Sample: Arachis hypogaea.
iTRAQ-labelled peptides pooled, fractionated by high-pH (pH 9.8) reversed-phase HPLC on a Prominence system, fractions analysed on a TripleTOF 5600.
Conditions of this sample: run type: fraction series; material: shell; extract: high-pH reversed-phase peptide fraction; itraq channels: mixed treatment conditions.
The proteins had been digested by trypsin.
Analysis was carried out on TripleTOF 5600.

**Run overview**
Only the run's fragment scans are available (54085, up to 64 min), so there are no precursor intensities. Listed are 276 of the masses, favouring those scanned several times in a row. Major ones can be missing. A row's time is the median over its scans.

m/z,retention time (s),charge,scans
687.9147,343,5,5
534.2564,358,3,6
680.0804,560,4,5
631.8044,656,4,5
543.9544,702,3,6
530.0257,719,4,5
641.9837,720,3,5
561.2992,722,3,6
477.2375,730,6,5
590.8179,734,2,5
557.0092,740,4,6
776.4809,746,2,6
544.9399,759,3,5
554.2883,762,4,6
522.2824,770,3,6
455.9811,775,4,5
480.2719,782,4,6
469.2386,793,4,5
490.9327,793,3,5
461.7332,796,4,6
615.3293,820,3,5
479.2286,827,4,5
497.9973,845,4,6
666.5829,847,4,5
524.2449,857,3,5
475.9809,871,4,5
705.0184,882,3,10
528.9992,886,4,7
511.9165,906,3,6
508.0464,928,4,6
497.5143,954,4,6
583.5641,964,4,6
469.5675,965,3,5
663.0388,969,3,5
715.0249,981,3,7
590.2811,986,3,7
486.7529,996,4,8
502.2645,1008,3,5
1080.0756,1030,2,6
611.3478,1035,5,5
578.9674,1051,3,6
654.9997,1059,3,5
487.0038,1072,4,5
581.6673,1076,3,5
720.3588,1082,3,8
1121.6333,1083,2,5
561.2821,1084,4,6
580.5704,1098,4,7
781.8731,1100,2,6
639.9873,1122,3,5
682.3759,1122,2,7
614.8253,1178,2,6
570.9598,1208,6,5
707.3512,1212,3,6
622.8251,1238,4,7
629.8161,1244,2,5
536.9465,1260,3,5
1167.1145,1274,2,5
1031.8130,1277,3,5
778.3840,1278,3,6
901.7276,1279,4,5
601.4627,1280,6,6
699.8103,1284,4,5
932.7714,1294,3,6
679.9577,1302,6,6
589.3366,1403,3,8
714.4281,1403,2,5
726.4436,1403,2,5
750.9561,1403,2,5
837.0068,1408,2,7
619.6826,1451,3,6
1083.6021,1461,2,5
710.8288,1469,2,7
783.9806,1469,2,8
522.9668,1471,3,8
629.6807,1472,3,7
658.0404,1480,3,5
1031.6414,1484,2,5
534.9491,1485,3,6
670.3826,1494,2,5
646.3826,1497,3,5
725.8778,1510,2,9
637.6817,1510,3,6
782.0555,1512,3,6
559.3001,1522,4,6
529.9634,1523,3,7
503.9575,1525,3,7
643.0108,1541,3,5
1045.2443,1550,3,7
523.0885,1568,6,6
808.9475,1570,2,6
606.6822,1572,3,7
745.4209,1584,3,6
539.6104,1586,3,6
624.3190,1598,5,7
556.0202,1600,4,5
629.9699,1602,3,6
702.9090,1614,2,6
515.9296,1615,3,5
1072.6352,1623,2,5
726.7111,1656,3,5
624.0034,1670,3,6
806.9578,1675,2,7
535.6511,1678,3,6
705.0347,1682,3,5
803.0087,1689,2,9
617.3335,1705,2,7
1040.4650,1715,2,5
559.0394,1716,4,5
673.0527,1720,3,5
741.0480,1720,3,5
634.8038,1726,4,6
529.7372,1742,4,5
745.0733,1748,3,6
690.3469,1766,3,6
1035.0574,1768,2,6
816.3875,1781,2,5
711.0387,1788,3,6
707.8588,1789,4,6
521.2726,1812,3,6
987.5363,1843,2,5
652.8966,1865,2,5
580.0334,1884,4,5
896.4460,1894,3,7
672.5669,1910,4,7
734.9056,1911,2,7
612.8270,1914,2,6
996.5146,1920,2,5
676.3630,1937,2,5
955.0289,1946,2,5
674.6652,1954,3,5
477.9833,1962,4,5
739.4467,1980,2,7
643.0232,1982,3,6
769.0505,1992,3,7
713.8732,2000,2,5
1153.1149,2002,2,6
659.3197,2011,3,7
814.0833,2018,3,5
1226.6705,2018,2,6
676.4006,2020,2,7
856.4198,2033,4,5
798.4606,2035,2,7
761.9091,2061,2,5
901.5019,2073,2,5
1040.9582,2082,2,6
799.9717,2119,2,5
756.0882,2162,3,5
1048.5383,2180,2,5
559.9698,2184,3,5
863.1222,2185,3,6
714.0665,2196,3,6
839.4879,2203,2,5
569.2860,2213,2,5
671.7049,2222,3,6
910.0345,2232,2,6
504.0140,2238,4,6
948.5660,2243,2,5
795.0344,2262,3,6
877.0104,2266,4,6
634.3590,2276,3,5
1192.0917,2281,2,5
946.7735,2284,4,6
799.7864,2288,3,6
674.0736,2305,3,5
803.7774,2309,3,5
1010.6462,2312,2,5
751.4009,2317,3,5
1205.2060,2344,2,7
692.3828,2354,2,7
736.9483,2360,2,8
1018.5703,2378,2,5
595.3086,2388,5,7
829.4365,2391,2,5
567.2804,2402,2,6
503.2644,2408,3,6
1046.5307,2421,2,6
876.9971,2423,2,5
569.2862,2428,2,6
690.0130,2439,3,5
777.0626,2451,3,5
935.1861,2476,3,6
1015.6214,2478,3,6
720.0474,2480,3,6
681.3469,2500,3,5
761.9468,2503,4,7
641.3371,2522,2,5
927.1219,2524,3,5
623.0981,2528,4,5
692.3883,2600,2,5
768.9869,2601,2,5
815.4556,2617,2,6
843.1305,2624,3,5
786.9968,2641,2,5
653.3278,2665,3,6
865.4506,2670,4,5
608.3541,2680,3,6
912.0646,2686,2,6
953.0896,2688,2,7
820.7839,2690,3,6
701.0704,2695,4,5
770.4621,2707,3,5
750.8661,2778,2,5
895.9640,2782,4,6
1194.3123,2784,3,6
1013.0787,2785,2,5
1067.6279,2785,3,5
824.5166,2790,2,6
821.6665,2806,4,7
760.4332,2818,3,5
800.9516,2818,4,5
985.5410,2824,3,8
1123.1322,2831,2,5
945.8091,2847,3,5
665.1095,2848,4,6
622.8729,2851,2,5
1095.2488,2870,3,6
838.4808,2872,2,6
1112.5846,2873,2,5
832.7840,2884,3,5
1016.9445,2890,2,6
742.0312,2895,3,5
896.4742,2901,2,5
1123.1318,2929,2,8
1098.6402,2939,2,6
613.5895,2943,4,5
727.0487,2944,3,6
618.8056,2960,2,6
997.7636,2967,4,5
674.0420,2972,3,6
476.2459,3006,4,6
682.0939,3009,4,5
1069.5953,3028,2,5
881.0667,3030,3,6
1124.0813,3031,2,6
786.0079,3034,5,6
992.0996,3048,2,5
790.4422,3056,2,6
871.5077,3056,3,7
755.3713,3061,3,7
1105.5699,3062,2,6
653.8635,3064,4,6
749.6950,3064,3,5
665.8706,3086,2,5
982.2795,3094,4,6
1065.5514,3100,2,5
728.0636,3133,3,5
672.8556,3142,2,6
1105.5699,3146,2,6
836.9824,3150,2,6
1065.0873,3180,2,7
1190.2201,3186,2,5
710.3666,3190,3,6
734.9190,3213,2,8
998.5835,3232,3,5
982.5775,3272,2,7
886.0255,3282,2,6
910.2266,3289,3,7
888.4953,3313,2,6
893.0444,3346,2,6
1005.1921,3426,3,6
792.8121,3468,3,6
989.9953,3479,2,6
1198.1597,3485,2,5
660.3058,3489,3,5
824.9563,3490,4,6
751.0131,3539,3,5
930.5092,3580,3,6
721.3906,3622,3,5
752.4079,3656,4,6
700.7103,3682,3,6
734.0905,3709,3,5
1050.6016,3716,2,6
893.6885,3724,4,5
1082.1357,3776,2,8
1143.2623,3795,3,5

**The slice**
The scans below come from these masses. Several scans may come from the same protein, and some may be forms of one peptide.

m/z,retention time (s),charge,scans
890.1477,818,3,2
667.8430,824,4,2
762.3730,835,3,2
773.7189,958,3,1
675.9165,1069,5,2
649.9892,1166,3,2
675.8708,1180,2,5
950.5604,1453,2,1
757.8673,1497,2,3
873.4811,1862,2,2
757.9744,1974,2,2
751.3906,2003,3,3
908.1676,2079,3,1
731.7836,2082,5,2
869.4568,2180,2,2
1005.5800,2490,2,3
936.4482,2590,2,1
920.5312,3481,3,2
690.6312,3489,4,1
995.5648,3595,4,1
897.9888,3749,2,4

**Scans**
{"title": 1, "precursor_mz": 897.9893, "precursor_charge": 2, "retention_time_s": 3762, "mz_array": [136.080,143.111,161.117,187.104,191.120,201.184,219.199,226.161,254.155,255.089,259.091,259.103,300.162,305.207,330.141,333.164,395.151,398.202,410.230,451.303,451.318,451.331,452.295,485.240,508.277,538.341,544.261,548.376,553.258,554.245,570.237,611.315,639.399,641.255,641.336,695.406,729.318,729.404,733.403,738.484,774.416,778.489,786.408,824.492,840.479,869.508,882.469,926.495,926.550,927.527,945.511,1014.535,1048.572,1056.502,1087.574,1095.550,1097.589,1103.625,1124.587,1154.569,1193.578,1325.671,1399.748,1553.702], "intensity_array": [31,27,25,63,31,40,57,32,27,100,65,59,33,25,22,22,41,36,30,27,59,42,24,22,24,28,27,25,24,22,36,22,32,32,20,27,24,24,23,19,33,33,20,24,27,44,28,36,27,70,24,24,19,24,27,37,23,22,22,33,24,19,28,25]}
Peak annotations: -
Putative peptide: no peptide assigned

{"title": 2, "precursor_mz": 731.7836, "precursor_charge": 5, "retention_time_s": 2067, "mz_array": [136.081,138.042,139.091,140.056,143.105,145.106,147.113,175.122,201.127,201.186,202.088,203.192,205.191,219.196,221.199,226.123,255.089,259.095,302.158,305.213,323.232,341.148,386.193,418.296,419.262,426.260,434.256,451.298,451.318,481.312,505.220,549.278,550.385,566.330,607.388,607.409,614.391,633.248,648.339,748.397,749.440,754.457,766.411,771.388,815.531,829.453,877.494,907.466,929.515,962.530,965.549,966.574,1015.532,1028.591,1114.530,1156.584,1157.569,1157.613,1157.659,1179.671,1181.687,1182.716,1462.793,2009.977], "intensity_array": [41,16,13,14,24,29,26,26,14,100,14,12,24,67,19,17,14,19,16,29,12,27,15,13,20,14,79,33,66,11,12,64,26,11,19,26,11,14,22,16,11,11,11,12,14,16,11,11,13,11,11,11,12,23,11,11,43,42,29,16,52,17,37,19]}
Peak annotations: 305.21 = intact tag, 426.26 = y5++, 434.26 = b1, 451.32 = y1, 549.28 = b2, 550.39 = y2, 607.41 = y3, 633.25 = int. PQDYE, 754.46 = y4, 907.47 = b10++, 965.55 = y7, 1181.69 = b5, 1462.79 = y12-NH3
Putative peptide: (+304.21)-EN(+0.98)SLK(+304.21)PQDYEGGTFTVSNLGGPFGVK(+304.21)
Est. probability: 90%
Competing matches: none in contention
From: Acetyltransferase component of pyruvate dehydrogenase complex (Ahy_B09g095838, A0A444XGN0)

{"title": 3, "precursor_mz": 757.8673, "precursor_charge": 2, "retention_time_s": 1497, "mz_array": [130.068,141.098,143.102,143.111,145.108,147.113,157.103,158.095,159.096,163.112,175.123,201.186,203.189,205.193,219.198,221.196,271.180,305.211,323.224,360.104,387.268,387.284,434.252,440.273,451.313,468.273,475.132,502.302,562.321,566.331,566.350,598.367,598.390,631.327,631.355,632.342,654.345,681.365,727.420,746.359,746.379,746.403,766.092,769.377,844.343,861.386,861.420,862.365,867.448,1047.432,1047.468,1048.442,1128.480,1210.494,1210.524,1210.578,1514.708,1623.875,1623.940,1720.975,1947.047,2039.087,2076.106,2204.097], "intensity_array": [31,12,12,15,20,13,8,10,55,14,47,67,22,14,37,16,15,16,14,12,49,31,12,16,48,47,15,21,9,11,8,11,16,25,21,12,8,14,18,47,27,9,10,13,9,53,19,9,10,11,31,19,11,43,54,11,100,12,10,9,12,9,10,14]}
Peak annotations: 158.10 = y1-NH3, 271.18 = y2-NH3, 305.21 = intact tag, 360.10 = int. N(+0.98)DE, 387.27 = y3, 440.27 = a1, 468.27 = b1, 502.30 = y4, 631.33 = y5, 654.35 = b2, 746.36 = y6, 769.38 = b3, 861.39 = y7, 1047.47 = y8, 1128.48 = b6, 1210.52 = b7-NH3
Putative peptide: (+304.21)-YWN(+0.98)DEDVLR
Est. probability: 99%
Competing matches: none in contention
From: Ankyrin repeat domain-containing protein 2B (DS421_19g635340, A0A6B9V2M1)

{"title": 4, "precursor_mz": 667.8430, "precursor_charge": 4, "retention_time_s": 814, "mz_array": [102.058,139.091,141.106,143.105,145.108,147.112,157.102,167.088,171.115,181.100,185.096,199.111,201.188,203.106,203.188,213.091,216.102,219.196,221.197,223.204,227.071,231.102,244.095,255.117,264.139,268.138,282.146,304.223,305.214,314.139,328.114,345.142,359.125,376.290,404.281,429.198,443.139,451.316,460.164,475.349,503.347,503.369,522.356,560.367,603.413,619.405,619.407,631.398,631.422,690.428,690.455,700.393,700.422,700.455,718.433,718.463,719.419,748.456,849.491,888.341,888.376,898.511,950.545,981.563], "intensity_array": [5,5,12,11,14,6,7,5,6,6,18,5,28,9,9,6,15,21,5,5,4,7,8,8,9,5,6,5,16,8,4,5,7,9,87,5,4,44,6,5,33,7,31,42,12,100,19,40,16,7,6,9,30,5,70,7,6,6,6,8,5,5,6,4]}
Peak annotations: 305.21 = intact tag, 345.14 = int. ETN, 376.29 = a1, 404.28 = b1, 429.20 = int. PTTE, 451.32 = y1, 460.16 = int. TNED, 475.35 = a2, 503.35 = b2, 522.36 = y2, 560.37 = b3, 603.41 = a4, 619.41 = y3, 631.40 = b4, 700.42 = b5-H2O, 718.43 = b5, 748.46 = y4, 849.49 = y5, 950.55 = y6
Putative peptide: (+304.21)-VVGASPTTETNEDITTEPAK(+304.21)
Est. probability: 99%
Competing matches: none in contention
From: Pentacotripeptide-repeat region of PRORP domain-containing protein (Ahy_B09g100236, A0A444XX80)

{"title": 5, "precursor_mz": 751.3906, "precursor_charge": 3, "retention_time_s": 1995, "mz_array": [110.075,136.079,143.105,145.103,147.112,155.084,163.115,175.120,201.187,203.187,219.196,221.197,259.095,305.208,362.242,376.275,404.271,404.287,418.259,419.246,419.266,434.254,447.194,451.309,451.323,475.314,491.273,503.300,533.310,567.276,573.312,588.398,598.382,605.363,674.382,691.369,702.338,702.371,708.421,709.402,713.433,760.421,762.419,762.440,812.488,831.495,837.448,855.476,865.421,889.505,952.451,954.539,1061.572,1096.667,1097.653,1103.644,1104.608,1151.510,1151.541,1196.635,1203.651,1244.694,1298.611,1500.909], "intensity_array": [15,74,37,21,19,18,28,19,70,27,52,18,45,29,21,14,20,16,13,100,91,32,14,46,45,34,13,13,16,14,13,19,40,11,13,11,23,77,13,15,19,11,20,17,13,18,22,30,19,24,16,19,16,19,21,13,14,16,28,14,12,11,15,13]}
Peak annotations: 175.12 = y1, 404.29 = b1, 475.31 = b2, 503.30 = y4, 713.43 = y6, 762.44 = b5, 812.49 = y7, 1061.57 = b8
Putative peptide: (+304.21)-VATDAALDYTDVPISQIR
Est. probability: 90%
Competing matches: none in contention
From: Acetyltransferase component of pyruvate dehydrogenase complex (Ahy_B09g095838, A0A444XGN0)

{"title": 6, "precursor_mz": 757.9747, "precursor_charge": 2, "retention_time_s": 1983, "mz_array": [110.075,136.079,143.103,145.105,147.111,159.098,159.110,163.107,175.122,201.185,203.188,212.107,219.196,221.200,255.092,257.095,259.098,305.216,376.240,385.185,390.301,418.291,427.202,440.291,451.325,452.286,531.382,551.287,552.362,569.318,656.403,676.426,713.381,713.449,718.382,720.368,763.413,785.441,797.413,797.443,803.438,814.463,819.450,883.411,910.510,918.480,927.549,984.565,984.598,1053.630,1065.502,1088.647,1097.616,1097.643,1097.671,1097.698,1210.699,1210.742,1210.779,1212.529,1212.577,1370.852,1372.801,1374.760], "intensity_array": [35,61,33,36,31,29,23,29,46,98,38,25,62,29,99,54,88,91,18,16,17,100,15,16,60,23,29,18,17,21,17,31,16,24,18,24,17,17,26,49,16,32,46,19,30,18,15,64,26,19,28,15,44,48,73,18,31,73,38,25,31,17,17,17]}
Peak annotations: 175.12 = y1, 390.30 = a1, 418.29 = b1, 531.38 = b2, 656.40 = y6, 797.44 = y8-NH3, 814.46 = y8, 927.55 = y9, 984.60 = y10, 1097.67 = y11
Putative peptide: (+304.21)-IIGLTGPVTAIR
Est. probability: 99%
Competing matches: none in contention
From: Thioredoxin domain-containing protein (Ahy_A03g011883, A0A445DS45)

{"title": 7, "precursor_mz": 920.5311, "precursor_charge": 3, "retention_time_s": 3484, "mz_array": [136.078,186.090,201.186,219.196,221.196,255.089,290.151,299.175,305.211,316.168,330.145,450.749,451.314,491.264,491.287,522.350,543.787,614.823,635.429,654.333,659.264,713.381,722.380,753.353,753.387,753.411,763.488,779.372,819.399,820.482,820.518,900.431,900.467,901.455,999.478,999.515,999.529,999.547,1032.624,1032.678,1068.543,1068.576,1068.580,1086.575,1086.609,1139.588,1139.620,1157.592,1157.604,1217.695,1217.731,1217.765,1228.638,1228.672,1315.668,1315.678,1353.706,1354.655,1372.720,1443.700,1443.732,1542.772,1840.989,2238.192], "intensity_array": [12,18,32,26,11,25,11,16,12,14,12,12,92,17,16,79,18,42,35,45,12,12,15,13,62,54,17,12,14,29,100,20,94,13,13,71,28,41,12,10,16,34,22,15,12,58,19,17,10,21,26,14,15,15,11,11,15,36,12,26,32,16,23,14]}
Peak annotations: 136.08 = imm Y, 305.21 = intact tag, 451.31 = y1, 491.26 = b2, 522.35 = y2, 635.43 = y3, 654.33 = b3, 753.41 = b4, 763.49 = y4, 820.52 = y5, 900.47 = b5, 999.55 = b6, 1032.68 = y7, 1068.58 = b7-H2O, 1086.58 = b7, 1139.62 = b8-H2O, 1157.60 = b8, 1217.77 = y9, 1228.64 = b9, 1315.68 = b10, 1372.72 = b11, 1443.73 = b12, 1542.77 = b13, 1840.99 = b16, 2238.19 = b20
Putative peptide: (+304.21)-GEYVFVSAASGAVGQLVGQLAK(+304.21)
Est. probability: 99%
Competing matches: none in contention
From: Enoyl reductase (ER) domain-containing protein (Ahy_A04g017086, A0A445D9V6)

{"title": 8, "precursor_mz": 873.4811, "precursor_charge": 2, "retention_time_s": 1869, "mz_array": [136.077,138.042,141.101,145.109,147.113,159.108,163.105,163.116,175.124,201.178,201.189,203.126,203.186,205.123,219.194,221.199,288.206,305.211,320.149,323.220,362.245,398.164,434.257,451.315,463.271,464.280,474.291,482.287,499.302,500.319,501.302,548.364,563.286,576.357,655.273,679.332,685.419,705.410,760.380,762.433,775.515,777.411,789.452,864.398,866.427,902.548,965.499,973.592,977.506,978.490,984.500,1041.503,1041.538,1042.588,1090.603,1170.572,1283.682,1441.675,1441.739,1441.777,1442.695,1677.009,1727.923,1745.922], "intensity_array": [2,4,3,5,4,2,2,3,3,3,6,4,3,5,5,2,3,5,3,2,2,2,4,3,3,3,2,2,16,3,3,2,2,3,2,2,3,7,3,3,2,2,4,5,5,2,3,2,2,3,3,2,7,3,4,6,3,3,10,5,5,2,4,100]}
Peak annotations: 288.21 = y2, 305.21 = intact tag, 474.29 = y3, 548.36 = a3, 576.36 = b3, 705.41 = b4, 762.43 = b5, 1041.54 = y10, 1170.57 = y11, 1283.68 = y12
Putative peptide: (+304.21)-GTLEGPGGGIEWLR
Est. probability: 90%
Competing matches: none in contention
From: Uncharacterized protein (Ahy_A03g012384, A0A445DTA5)

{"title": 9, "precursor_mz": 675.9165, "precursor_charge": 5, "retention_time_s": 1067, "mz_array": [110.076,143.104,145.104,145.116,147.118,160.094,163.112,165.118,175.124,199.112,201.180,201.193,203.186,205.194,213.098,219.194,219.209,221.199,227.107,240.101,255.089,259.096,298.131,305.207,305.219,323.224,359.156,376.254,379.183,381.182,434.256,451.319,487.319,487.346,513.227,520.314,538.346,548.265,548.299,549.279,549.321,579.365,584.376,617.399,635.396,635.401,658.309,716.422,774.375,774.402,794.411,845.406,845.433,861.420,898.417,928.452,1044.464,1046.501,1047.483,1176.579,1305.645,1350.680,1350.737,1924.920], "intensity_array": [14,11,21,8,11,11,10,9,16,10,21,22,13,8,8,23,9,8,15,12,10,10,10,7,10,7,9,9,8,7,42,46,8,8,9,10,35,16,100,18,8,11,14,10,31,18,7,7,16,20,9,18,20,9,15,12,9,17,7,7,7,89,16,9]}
Peak annotations: 359.16 = int. TEQ, 434.26 = b1, 451.32 = y1, 538.35 = y2, 548.30 = b2, 617.40 = y3-H2O, 635.40 = y3, 774.40 = b4, 845.43 = b5, 928.45 = b6-H2O, 1924.92 = y14
Putative peptide: (+304.21)-ENPEATEQTFNSNISRDEMENPSK(+304.21)
Est. probability: 90%
Competing matches: none in contention
From: Pentacotripeptide-repeat region of PRORP domain-containing protein (Ahy_B09g100236, A0A444XX80)

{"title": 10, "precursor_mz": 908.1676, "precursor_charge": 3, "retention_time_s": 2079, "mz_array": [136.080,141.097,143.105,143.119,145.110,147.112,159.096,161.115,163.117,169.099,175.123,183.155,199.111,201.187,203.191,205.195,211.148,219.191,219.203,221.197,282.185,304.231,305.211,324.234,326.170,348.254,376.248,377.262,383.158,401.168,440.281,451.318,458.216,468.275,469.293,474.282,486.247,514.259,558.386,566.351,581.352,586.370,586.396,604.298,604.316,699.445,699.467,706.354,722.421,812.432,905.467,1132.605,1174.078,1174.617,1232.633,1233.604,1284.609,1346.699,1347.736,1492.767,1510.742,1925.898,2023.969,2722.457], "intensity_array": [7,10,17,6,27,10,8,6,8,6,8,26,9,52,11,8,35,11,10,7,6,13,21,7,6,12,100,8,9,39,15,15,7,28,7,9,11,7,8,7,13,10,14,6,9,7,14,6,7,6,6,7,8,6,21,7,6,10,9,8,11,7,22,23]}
Peak annotations: 305.21 = intact tag, 326.17 = int. DLP, 348.25 = a1, 376.25 = b1, 401.17 = int. PTSD, 451.32 = y1, 458.22 = int. DWR, 558.39 = a3, 566.35 = y2, 586.40 = b3, 699.47 = b4, 812.43 = y10++, 1492.77 = y9-H2O, 1510.74 = y9, 2023.97 = y14, 2722.46 = precursor
Putative peptide: (+304.21)-APILPTSDLPENFDWRDK(+304.21)
Est. probability: 90%
Competing matches: none in contention
From: Cysteine proteinase (Ahy_B06g079858, A0A444YGD5)

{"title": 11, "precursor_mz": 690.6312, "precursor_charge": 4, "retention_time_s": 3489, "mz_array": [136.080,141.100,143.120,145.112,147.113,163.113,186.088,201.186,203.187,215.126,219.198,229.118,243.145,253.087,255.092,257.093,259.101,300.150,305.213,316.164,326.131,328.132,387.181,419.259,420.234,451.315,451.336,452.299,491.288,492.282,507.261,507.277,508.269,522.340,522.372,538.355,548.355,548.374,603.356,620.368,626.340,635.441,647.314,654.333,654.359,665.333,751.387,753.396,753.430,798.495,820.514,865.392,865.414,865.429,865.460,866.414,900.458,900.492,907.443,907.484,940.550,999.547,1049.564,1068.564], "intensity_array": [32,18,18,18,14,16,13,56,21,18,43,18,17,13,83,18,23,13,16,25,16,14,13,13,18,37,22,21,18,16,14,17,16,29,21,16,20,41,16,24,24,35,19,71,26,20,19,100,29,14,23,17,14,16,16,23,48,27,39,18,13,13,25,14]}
The same neutral mass as scan 7, at another charge and at about the same time. The peaks in common include that scan's b3, b4, b6, y1, y3 and y5.
Peak annotations: 305.21 = intact tag, 451.32 = y1, 626.34 = a3, 635.44 = y3, 654.33 = b3, 753.40 = b4, 820.51 = y5, 900.49 = b5, 999.55 = b6, 1068.56 = b7-H2O
Putative peptide: (+304.21)-GEYVFVSAASGAVGQLVGQLAK(+304.21)
Est. probability: 90%
Competing matches: none in contention
From: Enoyl reductase (ER) domain-containing protein (Ahy_A04g017086, A0A445D9V6)

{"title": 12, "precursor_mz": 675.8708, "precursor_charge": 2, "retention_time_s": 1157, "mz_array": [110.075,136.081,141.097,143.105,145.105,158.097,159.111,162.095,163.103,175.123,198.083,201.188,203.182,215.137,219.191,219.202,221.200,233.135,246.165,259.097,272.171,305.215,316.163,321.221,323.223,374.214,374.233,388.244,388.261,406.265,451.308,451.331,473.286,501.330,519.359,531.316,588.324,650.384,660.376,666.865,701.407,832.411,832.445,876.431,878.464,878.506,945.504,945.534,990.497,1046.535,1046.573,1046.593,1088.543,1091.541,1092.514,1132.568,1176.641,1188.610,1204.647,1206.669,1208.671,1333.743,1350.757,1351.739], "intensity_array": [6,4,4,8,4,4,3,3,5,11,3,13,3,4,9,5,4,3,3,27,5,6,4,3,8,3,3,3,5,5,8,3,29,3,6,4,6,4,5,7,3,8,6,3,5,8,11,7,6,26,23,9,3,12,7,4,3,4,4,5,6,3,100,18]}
Peak annotations: 175.12 = y1, 305.22 = intact tag, 374.21 = y3, 406.27 = b1, 473.29 = y4, 501.33 = b2-H2O, 588.32 = y5, 650.38 = b3, 701.41 = y6, 832.45 = y7, 878.51 = b5, 945.50 = y8, 1176.64 = b8
Putative peptide: (+304.21)-TLMIDVQAR
Est. probability: 90%
Competing matches: none in contention
From: Polyribonucleotide nucleotidyltransferase 2, mitochondrial (Ahy_B05g074516, A0A444YZ41)

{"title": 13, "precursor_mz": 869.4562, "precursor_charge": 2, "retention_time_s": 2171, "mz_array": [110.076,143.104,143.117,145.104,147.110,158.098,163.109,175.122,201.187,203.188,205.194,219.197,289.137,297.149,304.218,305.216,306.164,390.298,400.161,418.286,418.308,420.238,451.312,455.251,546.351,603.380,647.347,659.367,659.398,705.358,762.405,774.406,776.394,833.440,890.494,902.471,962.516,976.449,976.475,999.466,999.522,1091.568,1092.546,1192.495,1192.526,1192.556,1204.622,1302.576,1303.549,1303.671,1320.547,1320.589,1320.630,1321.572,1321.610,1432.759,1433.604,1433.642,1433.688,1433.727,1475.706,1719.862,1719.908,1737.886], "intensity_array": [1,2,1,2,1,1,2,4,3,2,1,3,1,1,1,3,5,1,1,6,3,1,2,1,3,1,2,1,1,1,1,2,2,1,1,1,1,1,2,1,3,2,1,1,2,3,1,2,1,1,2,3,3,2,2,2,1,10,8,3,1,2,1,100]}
Peak annotations: 175.12 = y1, 289.14 = y2-NH3, 305.22 = intact tag, 306.16 = y2, 390.30 = a1, 546.35 = b2, 647.35 = y5, 776.39 = y6, 962.52 = b6, 976.48 = y8, 1091.57 = b7, 1192.56 = y10, 1204.62 = b8, 1302.58 = y11-H2O, 1320.63 = y11, 1432.76 = b10
Putative peptide: (+304.21)-LQSEAEEIVEMR
Est. probability: 90%
Competing matches: none in contention
From: CP-type G domain-containing protein (Ahy_B03g067223, A0A445A664)

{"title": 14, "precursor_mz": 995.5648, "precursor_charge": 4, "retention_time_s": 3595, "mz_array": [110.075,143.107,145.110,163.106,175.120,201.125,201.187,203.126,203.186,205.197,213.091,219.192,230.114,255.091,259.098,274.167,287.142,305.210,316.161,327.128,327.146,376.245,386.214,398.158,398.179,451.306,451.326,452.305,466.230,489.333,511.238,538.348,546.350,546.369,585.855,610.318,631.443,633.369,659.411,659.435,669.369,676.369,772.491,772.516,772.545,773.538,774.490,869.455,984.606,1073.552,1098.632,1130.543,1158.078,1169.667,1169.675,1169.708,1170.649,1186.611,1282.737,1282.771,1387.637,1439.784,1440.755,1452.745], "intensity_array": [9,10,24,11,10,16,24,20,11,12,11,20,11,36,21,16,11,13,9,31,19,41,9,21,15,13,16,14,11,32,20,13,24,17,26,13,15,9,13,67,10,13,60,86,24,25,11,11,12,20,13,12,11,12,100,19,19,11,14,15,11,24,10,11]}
Peak annotations: 305.21 = intact tag, 327.13 = int. PDN, 376.25 = b1, 451.33 = y1, 489.33 = b2, 538.35 = y2, 546.35 = b3, 610.32 = int. PDNALV, 631.44 = a4, 659.44 = b4, 772.52 = b5, 869.46 = y5, 984.61 = b7, 1073.55 = y7, 1098.63 = b8, 1158.08 = y18++, 1169.68 = b9, 1282.77 = b10, 1452.75 = y10
Putative peptide: (+304.21)-AIGLLPDNALVGLISYGTQVQVHELGFAEMSK(+304.21)
Est. probability: 90%
Competing matches: none in contention
From: Protein transport protein SEC23 (Ahy_B03g061792, A0A444ZRY2)

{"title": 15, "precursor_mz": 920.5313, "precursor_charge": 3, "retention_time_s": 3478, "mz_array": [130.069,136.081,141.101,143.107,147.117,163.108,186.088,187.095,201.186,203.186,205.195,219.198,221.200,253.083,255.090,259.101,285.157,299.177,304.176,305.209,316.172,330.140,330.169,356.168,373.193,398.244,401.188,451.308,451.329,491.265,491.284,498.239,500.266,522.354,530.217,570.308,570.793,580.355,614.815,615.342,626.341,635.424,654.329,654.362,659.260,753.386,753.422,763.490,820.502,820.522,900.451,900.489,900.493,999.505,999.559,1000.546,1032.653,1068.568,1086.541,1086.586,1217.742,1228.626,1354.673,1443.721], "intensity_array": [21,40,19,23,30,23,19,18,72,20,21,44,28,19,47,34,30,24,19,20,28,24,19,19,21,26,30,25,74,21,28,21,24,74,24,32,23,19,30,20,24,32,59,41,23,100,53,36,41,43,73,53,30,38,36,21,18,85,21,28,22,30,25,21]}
The same precursor as scan 7 and at about the same time. Shared peaks include that scan's b4, b6, b7, b12, y2, y4, y5 and y9.
Peak annotations: 285.16 = int. VGQ, 491.28 = b2, 522.35 = y2, 626.34 = a3, 654.33 = b3, 753.42 = b4, 763.49 = y4, 820.52 = y5, 900.49 = b5, 999.56 = b6, 1032.65 = y7, 1068.57 = b7-H2O, 1086.59 = b7, 1217.74 = y9, 1354.67 = b11-H2O, 1443.72 = b12
Putative peptide: (+304.21)-GEYVFVSAASGAVGQLVGQLAK(+304.21)
Est. probability: 99%
Competing matches: none in contention
From: Enoyl reductase (ER) domain-containing protein (Ahy_A04g017086, A0A445D9V6)

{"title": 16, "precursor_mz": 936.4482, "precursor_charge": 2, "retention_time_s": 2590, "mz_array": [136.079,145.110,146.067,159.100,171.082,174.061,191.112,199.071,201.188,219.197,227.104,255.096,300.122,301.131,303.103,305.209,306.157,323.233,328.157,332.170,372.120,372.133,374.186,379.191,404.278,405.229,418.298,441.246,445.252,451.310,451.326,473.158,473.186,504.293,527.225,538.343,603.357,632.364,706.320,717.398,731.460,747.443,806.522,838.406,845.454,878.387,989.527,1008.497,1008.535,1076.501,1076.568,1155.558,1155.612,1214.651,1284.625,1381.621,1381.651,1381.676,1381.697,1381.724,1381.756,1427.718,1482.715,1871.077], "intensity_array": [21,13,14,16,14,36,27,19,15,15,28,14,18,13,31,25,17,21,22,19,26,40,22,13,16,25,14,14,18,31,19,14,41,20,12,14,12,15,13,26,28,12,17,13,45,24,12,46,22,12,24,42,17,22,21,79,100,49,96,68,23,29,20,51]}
Peak annotations: 174.06 = b1, 303.10 = b2, 306.16 = y2, 372.12 = b3-H2O, 405.23 = y3, 441.25 = int. QNVV, 473.16 = b4-H2O, 504.29 = y4, 603.36 = y5, 717.40 = y6, 845.45 = y7, 1008.54 = y8, 1155.61 = y9, 1284.63 = y10, 1381.70 = y11, 1482.72 = y12
Putative peptide: (+42.01)-MESTPEFYQNVVVMR
Est. probability: 99%
Competing matches: none in contention
From: Phosphoglycerate mutase family protein (Ahy_A02g009502, A0A445EH75)

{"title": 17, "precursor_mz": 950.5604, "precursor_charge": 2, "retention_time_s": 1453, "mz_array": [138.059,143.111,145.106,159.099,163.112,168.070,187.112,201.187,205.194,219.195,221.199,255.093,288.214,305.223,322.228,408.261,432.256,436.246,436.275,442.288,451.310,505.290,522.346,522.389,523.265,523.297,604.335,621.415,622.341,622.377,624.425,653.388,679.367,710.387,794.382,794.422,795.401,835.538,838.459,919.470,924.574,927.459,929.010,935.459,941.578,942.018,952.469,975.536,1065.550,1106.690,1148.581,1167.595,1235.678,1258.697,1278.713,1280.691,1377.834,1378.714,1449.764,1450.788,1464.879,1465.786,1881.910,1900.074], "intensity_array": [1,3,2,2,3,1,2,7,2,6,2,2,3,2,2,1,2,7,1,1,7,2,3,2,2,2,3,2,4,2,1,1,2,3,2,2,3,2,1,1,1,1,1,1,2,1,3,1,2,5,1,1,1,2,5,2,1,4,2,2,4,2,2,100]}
Peak annotations: 408.26 = a1, 436.25 = b1, 451.31 = y1, 522.35 = y2, 604.34 = b3-H2O, 621.42 = y3, 622.34 = b3, 679.37 = b4, 794.38 = b5, 835.54 = y5, 942.02 = precursor-NH3++, 952.47 = b7, 1065.55 = b8, 1106.69 = y8, 1148.58 = b9-H2O, 1377.83 = y11, 1378.71 = b11, 1449.76 = b12, 1464.88 = y12, 1900.07 = precursor
Putative peptide: (+304.21)-MSVGDGTLTIVAK(+304.21)
Est. probability: 99%
Competing matches: none in contention
From: Polyribonucleotide nucleotidyltransferase 2, mitochondrial (Ahy_B05g074516, A0A444YZ41)

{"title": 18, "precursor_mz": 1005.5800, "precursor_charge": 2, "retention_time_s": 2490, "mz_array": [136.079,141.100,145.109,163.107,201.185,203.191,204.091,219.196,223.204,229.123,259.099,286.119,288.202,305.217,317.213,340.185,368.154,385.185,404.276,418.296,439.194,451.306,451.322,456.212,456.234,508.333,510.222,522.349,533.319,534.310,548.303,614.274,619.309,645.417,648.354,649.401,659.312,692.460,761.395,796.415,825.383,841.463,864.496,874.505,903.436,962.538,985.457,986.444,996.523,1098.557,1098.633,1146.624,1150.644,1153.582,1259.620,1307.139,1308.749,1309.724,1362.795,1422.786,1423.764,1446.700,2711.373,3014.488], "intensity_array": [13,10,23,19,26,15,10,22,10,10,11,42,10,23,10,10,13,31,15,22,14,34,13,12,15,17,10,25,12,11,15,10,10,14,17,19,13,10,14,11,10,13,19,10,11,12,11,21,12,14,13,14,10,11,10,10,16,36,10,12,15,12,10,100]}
Peak annotations: 418.30 = b1, 451.32 = y1, 508.33 = y2, 533.32 = b2, 648.35 = b3, 692.46 = y4, 864.50 = y6, 1146.62 = b8, 1362.80 = y11
Putative peptide: (+304.21)-LDDIASQVGDAIGK(+304.21)
Est. probability: 90%
Competing matches: none in contention
From: non-specific serine/threonine protein kinase (Ahy_A09g042769, A0A445BGR9)

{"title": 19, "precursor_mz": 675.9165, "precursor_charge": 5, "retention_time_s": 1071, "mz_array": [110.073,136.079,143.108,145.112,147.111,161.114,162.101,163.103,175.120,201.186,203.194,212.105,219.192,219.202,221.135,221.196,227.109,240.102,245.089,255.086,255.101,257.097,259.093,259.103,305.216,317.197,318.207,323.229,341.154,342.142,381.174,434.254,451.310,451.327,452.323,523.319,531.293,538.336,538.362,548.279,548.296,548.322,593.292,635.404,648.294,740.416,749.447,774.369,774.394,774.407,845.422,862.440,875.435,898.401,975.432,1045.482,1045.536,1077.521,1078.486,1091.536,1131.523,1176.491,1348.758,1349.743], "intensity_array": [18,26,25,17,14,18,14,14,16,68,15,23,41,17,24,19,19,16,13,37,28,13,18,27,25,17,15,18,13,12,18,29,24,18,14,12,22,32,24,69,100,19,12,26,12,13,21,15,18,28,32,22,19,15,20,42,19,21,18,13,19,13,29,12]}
Same precursor as scan 9 and at about the same time. Shared peaks include scan 9's b1, b2, b4, b5, y1 and y3.
Peak annotations: 305.22 = intact tag, 318.21 = y3++, 434.25 = b1, 451.31 = y1, 548.30 = b2, 635.40 = y3, 749.45 = y4, 774.39 = b4, 845.42 = b5, 862.44 = y12++
Putative peptide: (+304.21)-ENPEATEQTFNSNISRDEMENPSK(+304.21)
Est. probability: 90%
Competing matches: none in contention
From: Pentacotripeptide-repeat region of PRORP domain-containing protein (Ahy_B09g100236, A0A444XX80)

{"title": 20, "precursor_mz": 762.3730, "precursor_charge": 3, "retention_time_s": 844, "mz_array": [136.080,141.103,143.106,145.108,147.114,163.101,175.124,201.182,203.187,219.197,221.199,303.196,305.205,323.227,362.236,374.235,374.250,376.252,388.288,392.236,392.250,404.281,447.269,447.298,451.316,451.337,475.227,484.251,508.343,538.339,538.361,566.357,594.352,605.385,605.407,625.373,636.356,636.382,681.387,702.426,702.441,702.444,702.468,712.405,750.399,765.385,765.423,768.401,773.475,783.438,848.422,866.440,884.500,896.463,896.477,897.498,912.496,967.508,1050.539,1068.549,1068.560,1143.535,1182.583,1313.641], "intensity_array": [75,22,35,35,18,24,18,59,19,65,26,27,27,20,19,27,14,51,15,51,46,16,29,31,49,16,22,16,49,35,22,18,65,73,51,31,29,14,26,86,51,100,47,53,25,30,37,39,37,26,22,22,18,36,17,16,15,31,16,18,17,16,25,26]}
Peak annotations: 392.24 = y5++, 392.25 = b1, 451.32 = y1, 538.36 = y2, 625.37 = y3, 636.36 = b3, 712.41 = y4, 765.42 = b4, 783.44 = y5, 866.44 = b5, 912.50 = y6
Putative peptide: (+304.21)-SPFETYNDDEASSSK(+304.21)
Est. probability: 99%
Competing matches: none in contention
From: Protein TIC 40, chloroplastic (Ahy_B01g051547, A0A445AM53)

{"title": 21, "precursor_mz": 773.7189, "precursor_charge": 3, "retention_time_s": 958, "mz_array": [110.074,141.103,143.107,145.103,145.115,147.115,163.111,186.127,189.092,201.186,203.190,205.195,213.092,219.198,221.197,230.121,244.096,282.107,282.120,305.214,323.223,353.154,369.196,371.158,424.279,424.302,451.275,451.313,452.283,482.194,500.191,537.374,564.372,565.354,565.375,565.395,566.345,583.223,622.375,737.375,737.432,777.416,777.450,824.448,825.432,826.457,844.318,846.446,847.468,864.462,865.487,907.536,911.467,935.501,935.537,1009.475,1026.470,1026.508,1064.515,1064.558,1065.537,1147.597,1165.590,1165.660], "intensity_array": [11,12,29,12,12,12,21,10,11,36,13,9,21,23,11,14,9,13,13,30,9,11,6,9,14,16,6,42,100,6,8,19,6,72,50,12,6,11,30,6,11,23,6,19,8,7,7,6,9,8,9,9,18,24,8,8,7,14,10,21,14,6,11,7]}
Peak annotations: 424.28 = a1, 451.31 = y1, 452.28 = b1, 537.37 = a2, 565.35 = y2, 565.38 = b2, 622.38 = y3, 777.45 = b4, 824.45 = y5, 846.45 = b5-H2O, 864.46 = b5, 911.47 = y6, 935.50 = b6, 1009.48 = y7-NH3, 1026.51 = y7, 1064.56 = b7, 1147.60 = b8-H2O, 1165.59 = b8
Putative peptide: (+304.21)-FLPDSAETQDSSDGNK(+304.21)
Est. probability: 99%
Competing matches: none in contention
From: Pentacotripeptide-repeat region of PRORP domain-containing protein (Ahy_B09g100236, A0A444XX80)

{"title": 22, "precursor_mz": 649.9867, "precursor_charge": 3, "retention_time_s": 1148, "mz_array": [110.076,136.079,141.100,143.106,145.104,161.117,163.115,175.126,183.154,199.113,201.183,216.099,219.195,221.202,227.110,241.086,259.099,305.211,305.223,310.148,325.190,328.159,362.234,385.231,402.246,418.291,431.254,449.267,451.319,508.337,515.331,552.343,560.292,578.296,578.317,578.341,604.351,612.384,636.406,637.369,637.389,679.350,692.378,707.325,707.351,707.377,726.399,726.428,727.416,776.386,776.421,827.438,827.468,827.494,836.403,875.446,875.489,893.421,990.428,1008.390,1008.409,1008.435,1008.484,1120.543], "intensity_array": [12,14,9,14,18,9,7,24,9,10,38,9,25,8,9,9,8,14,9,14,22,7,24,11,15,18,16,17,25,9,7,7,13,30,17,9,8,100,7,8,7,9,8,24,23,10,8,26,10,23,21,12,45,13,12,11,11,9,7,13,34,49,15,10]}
Peak annotations: 305.21 = intact tag, 325.19 = int. NPI, 362.23 = b1, 402.25 = y3, 431.25 = b2-H2O, 449.27 = b2, 515.33 = y4, 560.29 = b3-H2O, 578.32 = b3, 612.38 = y5, 707.35 = b4, 726.43 = y6, 827.47 = y7, 836.40 = b5, 893.42 = b6, 990.43 = b7-H2O, 1008.44 = b7
Putative peptide: (+304.21)-GSEEEGDITNPINLR
Est. probability: 99%
Competing matches: none in contention
From: Allergen Ara h 1, clone P41B (P43238)

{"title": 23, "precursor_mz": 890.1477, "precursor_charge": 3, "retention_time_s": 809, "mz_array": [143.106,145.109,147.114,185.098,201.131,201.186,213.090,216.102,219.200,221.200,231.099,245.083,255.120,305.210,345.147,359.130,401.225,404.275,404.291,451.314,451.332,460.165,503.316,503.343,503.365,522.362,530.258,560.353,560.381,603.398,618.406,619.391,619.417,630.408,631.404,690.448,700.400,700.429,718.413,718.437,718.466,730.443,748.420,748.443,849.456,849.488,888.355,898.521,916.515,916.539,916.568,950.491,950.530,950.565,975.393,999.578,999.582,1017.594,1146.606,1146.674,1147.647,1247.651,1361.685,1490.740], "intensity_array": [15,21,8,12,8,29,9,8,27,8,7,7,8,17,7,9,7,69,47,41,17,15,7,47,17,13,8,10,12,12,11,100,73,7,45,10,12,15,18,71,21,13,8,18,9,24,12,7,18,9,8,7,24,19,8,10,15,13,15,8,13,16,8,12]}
The same neutral mass as scan 4, at another charge and at about the same time. Recurring here: that scan's b4, b5, y1, y2, y3, y4, y5 and y6.
Peak annotations: 305.21 = intact tag, 404.28 = b1, 451.31 = y1, 460.17 = int. TNED, 503.34 = b2, 522.36 = y2, 560.38 = b3, 619.42 = y3, 631.40 = b4, 700.43 = b5-H2O, 718.44 = b5, 730.44 = y4-H2O, 748.44 = y4, 849.49 = y5, 898.52 = b7-H2O, 916.54 = b7, 950.53 = y6, 999.58 = b8-H2O, 1017.59 = b8, 1146.61 = b9, 1247.65 = b10, 1361.69 = b11, 1490.74 = b12
Putative peptide: (+304.21)-VVGASPTTETNEDITTEPAK(+304.21)
Est. probability: 99%
Competing matches: none in contention
From: Pentacotripeptide-repeat region of PRORP domain-containing protein (Ahy_B09g100236, A0A444XX80)

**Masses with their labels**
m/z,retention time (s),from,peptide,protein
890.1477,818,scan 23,(+304.21)-VVGASPTTETNEDITTEPAK(+304.21),Pentacotripeptide-repeat region of PRORP domain-containing protein (A0A444XX80)
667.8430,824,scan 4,(+304.21)-VVGASPTTETNEDITTEPAK(+304.21),Pentacotripeptide-repeat region of PRORP domain-containing protein (A0A444XX80)
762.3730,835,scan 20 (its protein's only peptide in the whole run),(+304.21)-SPFETYNDDEASSSK(+304.21),"Protein TIC 40, chloroplastic (A0A445AM53) (rests on one peptide)"
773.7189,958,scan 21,(+304.21)-FLPDSAETQDSSDGNK(+304.21),Pentacotripeptide-repeat region of PRORP domain-containing protein (A0A444XX80)
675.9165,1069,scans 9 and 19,(+304.21)-ENPEATEQTFNSNISRDEMENPSK(+304.21),Pentacotripeptide-repeat region of PRORP domain-containing protein (A0A444XX80)
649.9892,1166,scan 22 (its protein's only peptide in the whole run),(+304.21)-GSEEEGDITNPINLR,"Allergen Ara h 1, clone P41B (P43238) (rests on one peptide)"
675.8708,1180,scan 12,(+304.21)-TLMIDVQAR,"Polyribonucleotide nucleotidyltransferase 2, mitochondrial (A0A444YZ41)"
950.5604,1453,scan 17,(+304.21)-MSVGDGTLTIVAK(+304.21),"Polyribonucleotide nucleotidyltransferase 2, mitochondrial (A0A444YZ41)"
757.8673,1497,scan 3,(+304.21)-YWN(+0.98)DEDVLR,Ankyrin repeat domain-containing protein 2B (A0A6B9V2M1)
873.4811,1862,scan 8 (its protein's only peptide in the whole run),(+304.21)-GTLEGPGGGIEWLR,Uncharacterized protein (A0A445DTA5) (rests on one peptide)
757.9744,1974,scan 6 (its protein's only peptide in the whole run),(+304.21)-IIGLTGPVTAIR,Thioredoxin domain-containing protein (A0A445DS45) (rests on one peptide)
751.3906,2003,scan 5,(+304.21)-VATDAALDYTDVPISQIR,Acetyltransferase component of pyruvate dehydrogenase complex (A0A444XGN0)
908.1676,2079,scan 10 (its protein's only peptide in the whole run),(+304.21)-APILPTSDLPENFDWRDK(+304.21),Cysteine proteinase (A0A444YGD5) (rests on one peptide)
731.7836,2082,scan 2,(+304.21)-EN(+0.98)SLK(+304.21)PQDYEGGTFTVSNLGGPFGVK(+304.21),Acetyltransferase component of pyruvate dehydrogenase complex (A0A444XGN0)
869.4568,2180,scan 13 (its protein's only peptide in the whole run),(+304.21)-LQSEAEEIVEMR,CP-type G domain-containing protein (A0A445A664) (rests on one peptide)
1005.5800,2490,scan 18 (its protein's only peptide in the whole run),(+304.21)-LDDIASQVGDAIGK(+304.21),non-specific serine/threonine protein kinase (A0A445BGR9) (rests on one peptide)
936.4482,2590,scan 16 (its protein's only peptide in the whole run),(+42.01)-MESTPEFYQNVVVMR,Phosphoglycerate mutase family protein (A0A445EH75) (rests on one peptide)
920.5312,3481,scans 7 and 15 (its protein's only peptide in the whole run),(+304.21)-GEYVFVSAASGAVGQLVGQLAK(+304.21),Enoyl reductase (ER) domain-containing protein (A0A445D9V6) (rests on one peptide)
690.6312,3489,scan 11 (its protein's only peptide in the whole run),(+304.21)-GEYVFVSAASGAVGQLVGQLAK(+304.21),Enoyl reductase (ER) domain-containing protein (A0A445D9V6) (rests on one peptide)
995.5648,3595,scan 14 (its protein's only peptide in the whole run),(+304.21)-AIGLLPDNALVGLISYGTQVQVHELGFAEMSK(+304.21),Protein transport protein SEC23 (A0A444ZRY2) (rests on one peptide)
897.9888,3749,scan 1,unknown,-

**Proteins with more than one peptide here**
- Scans 2 and 5: 2 peptides of Acetyltransferase component of pyruvate dehydrogenase complex (Ahy_B09g095838, A0A444XGN0). These scans cover residues 305-322 and 445-470 of its 543 residues.
- Scans 4, 9, 19, 21 and 23: 3 peptides of Pentacotripeptide-repeat region of PRORP domain-containing protein (Ahy_B09g100236, A0A444XX80). These scans cover residues 254-273, 352-367 and 422-445 of its 1148 residues.
- Scans 12 and 17: 2 peptides of Polyribonucleotide nucleotidyltransferase 2, mitochondrial (Ahy_B05g074516, A0A444YZ41). These scans cover residues 234-242 and 673-685 of its 1004 residues.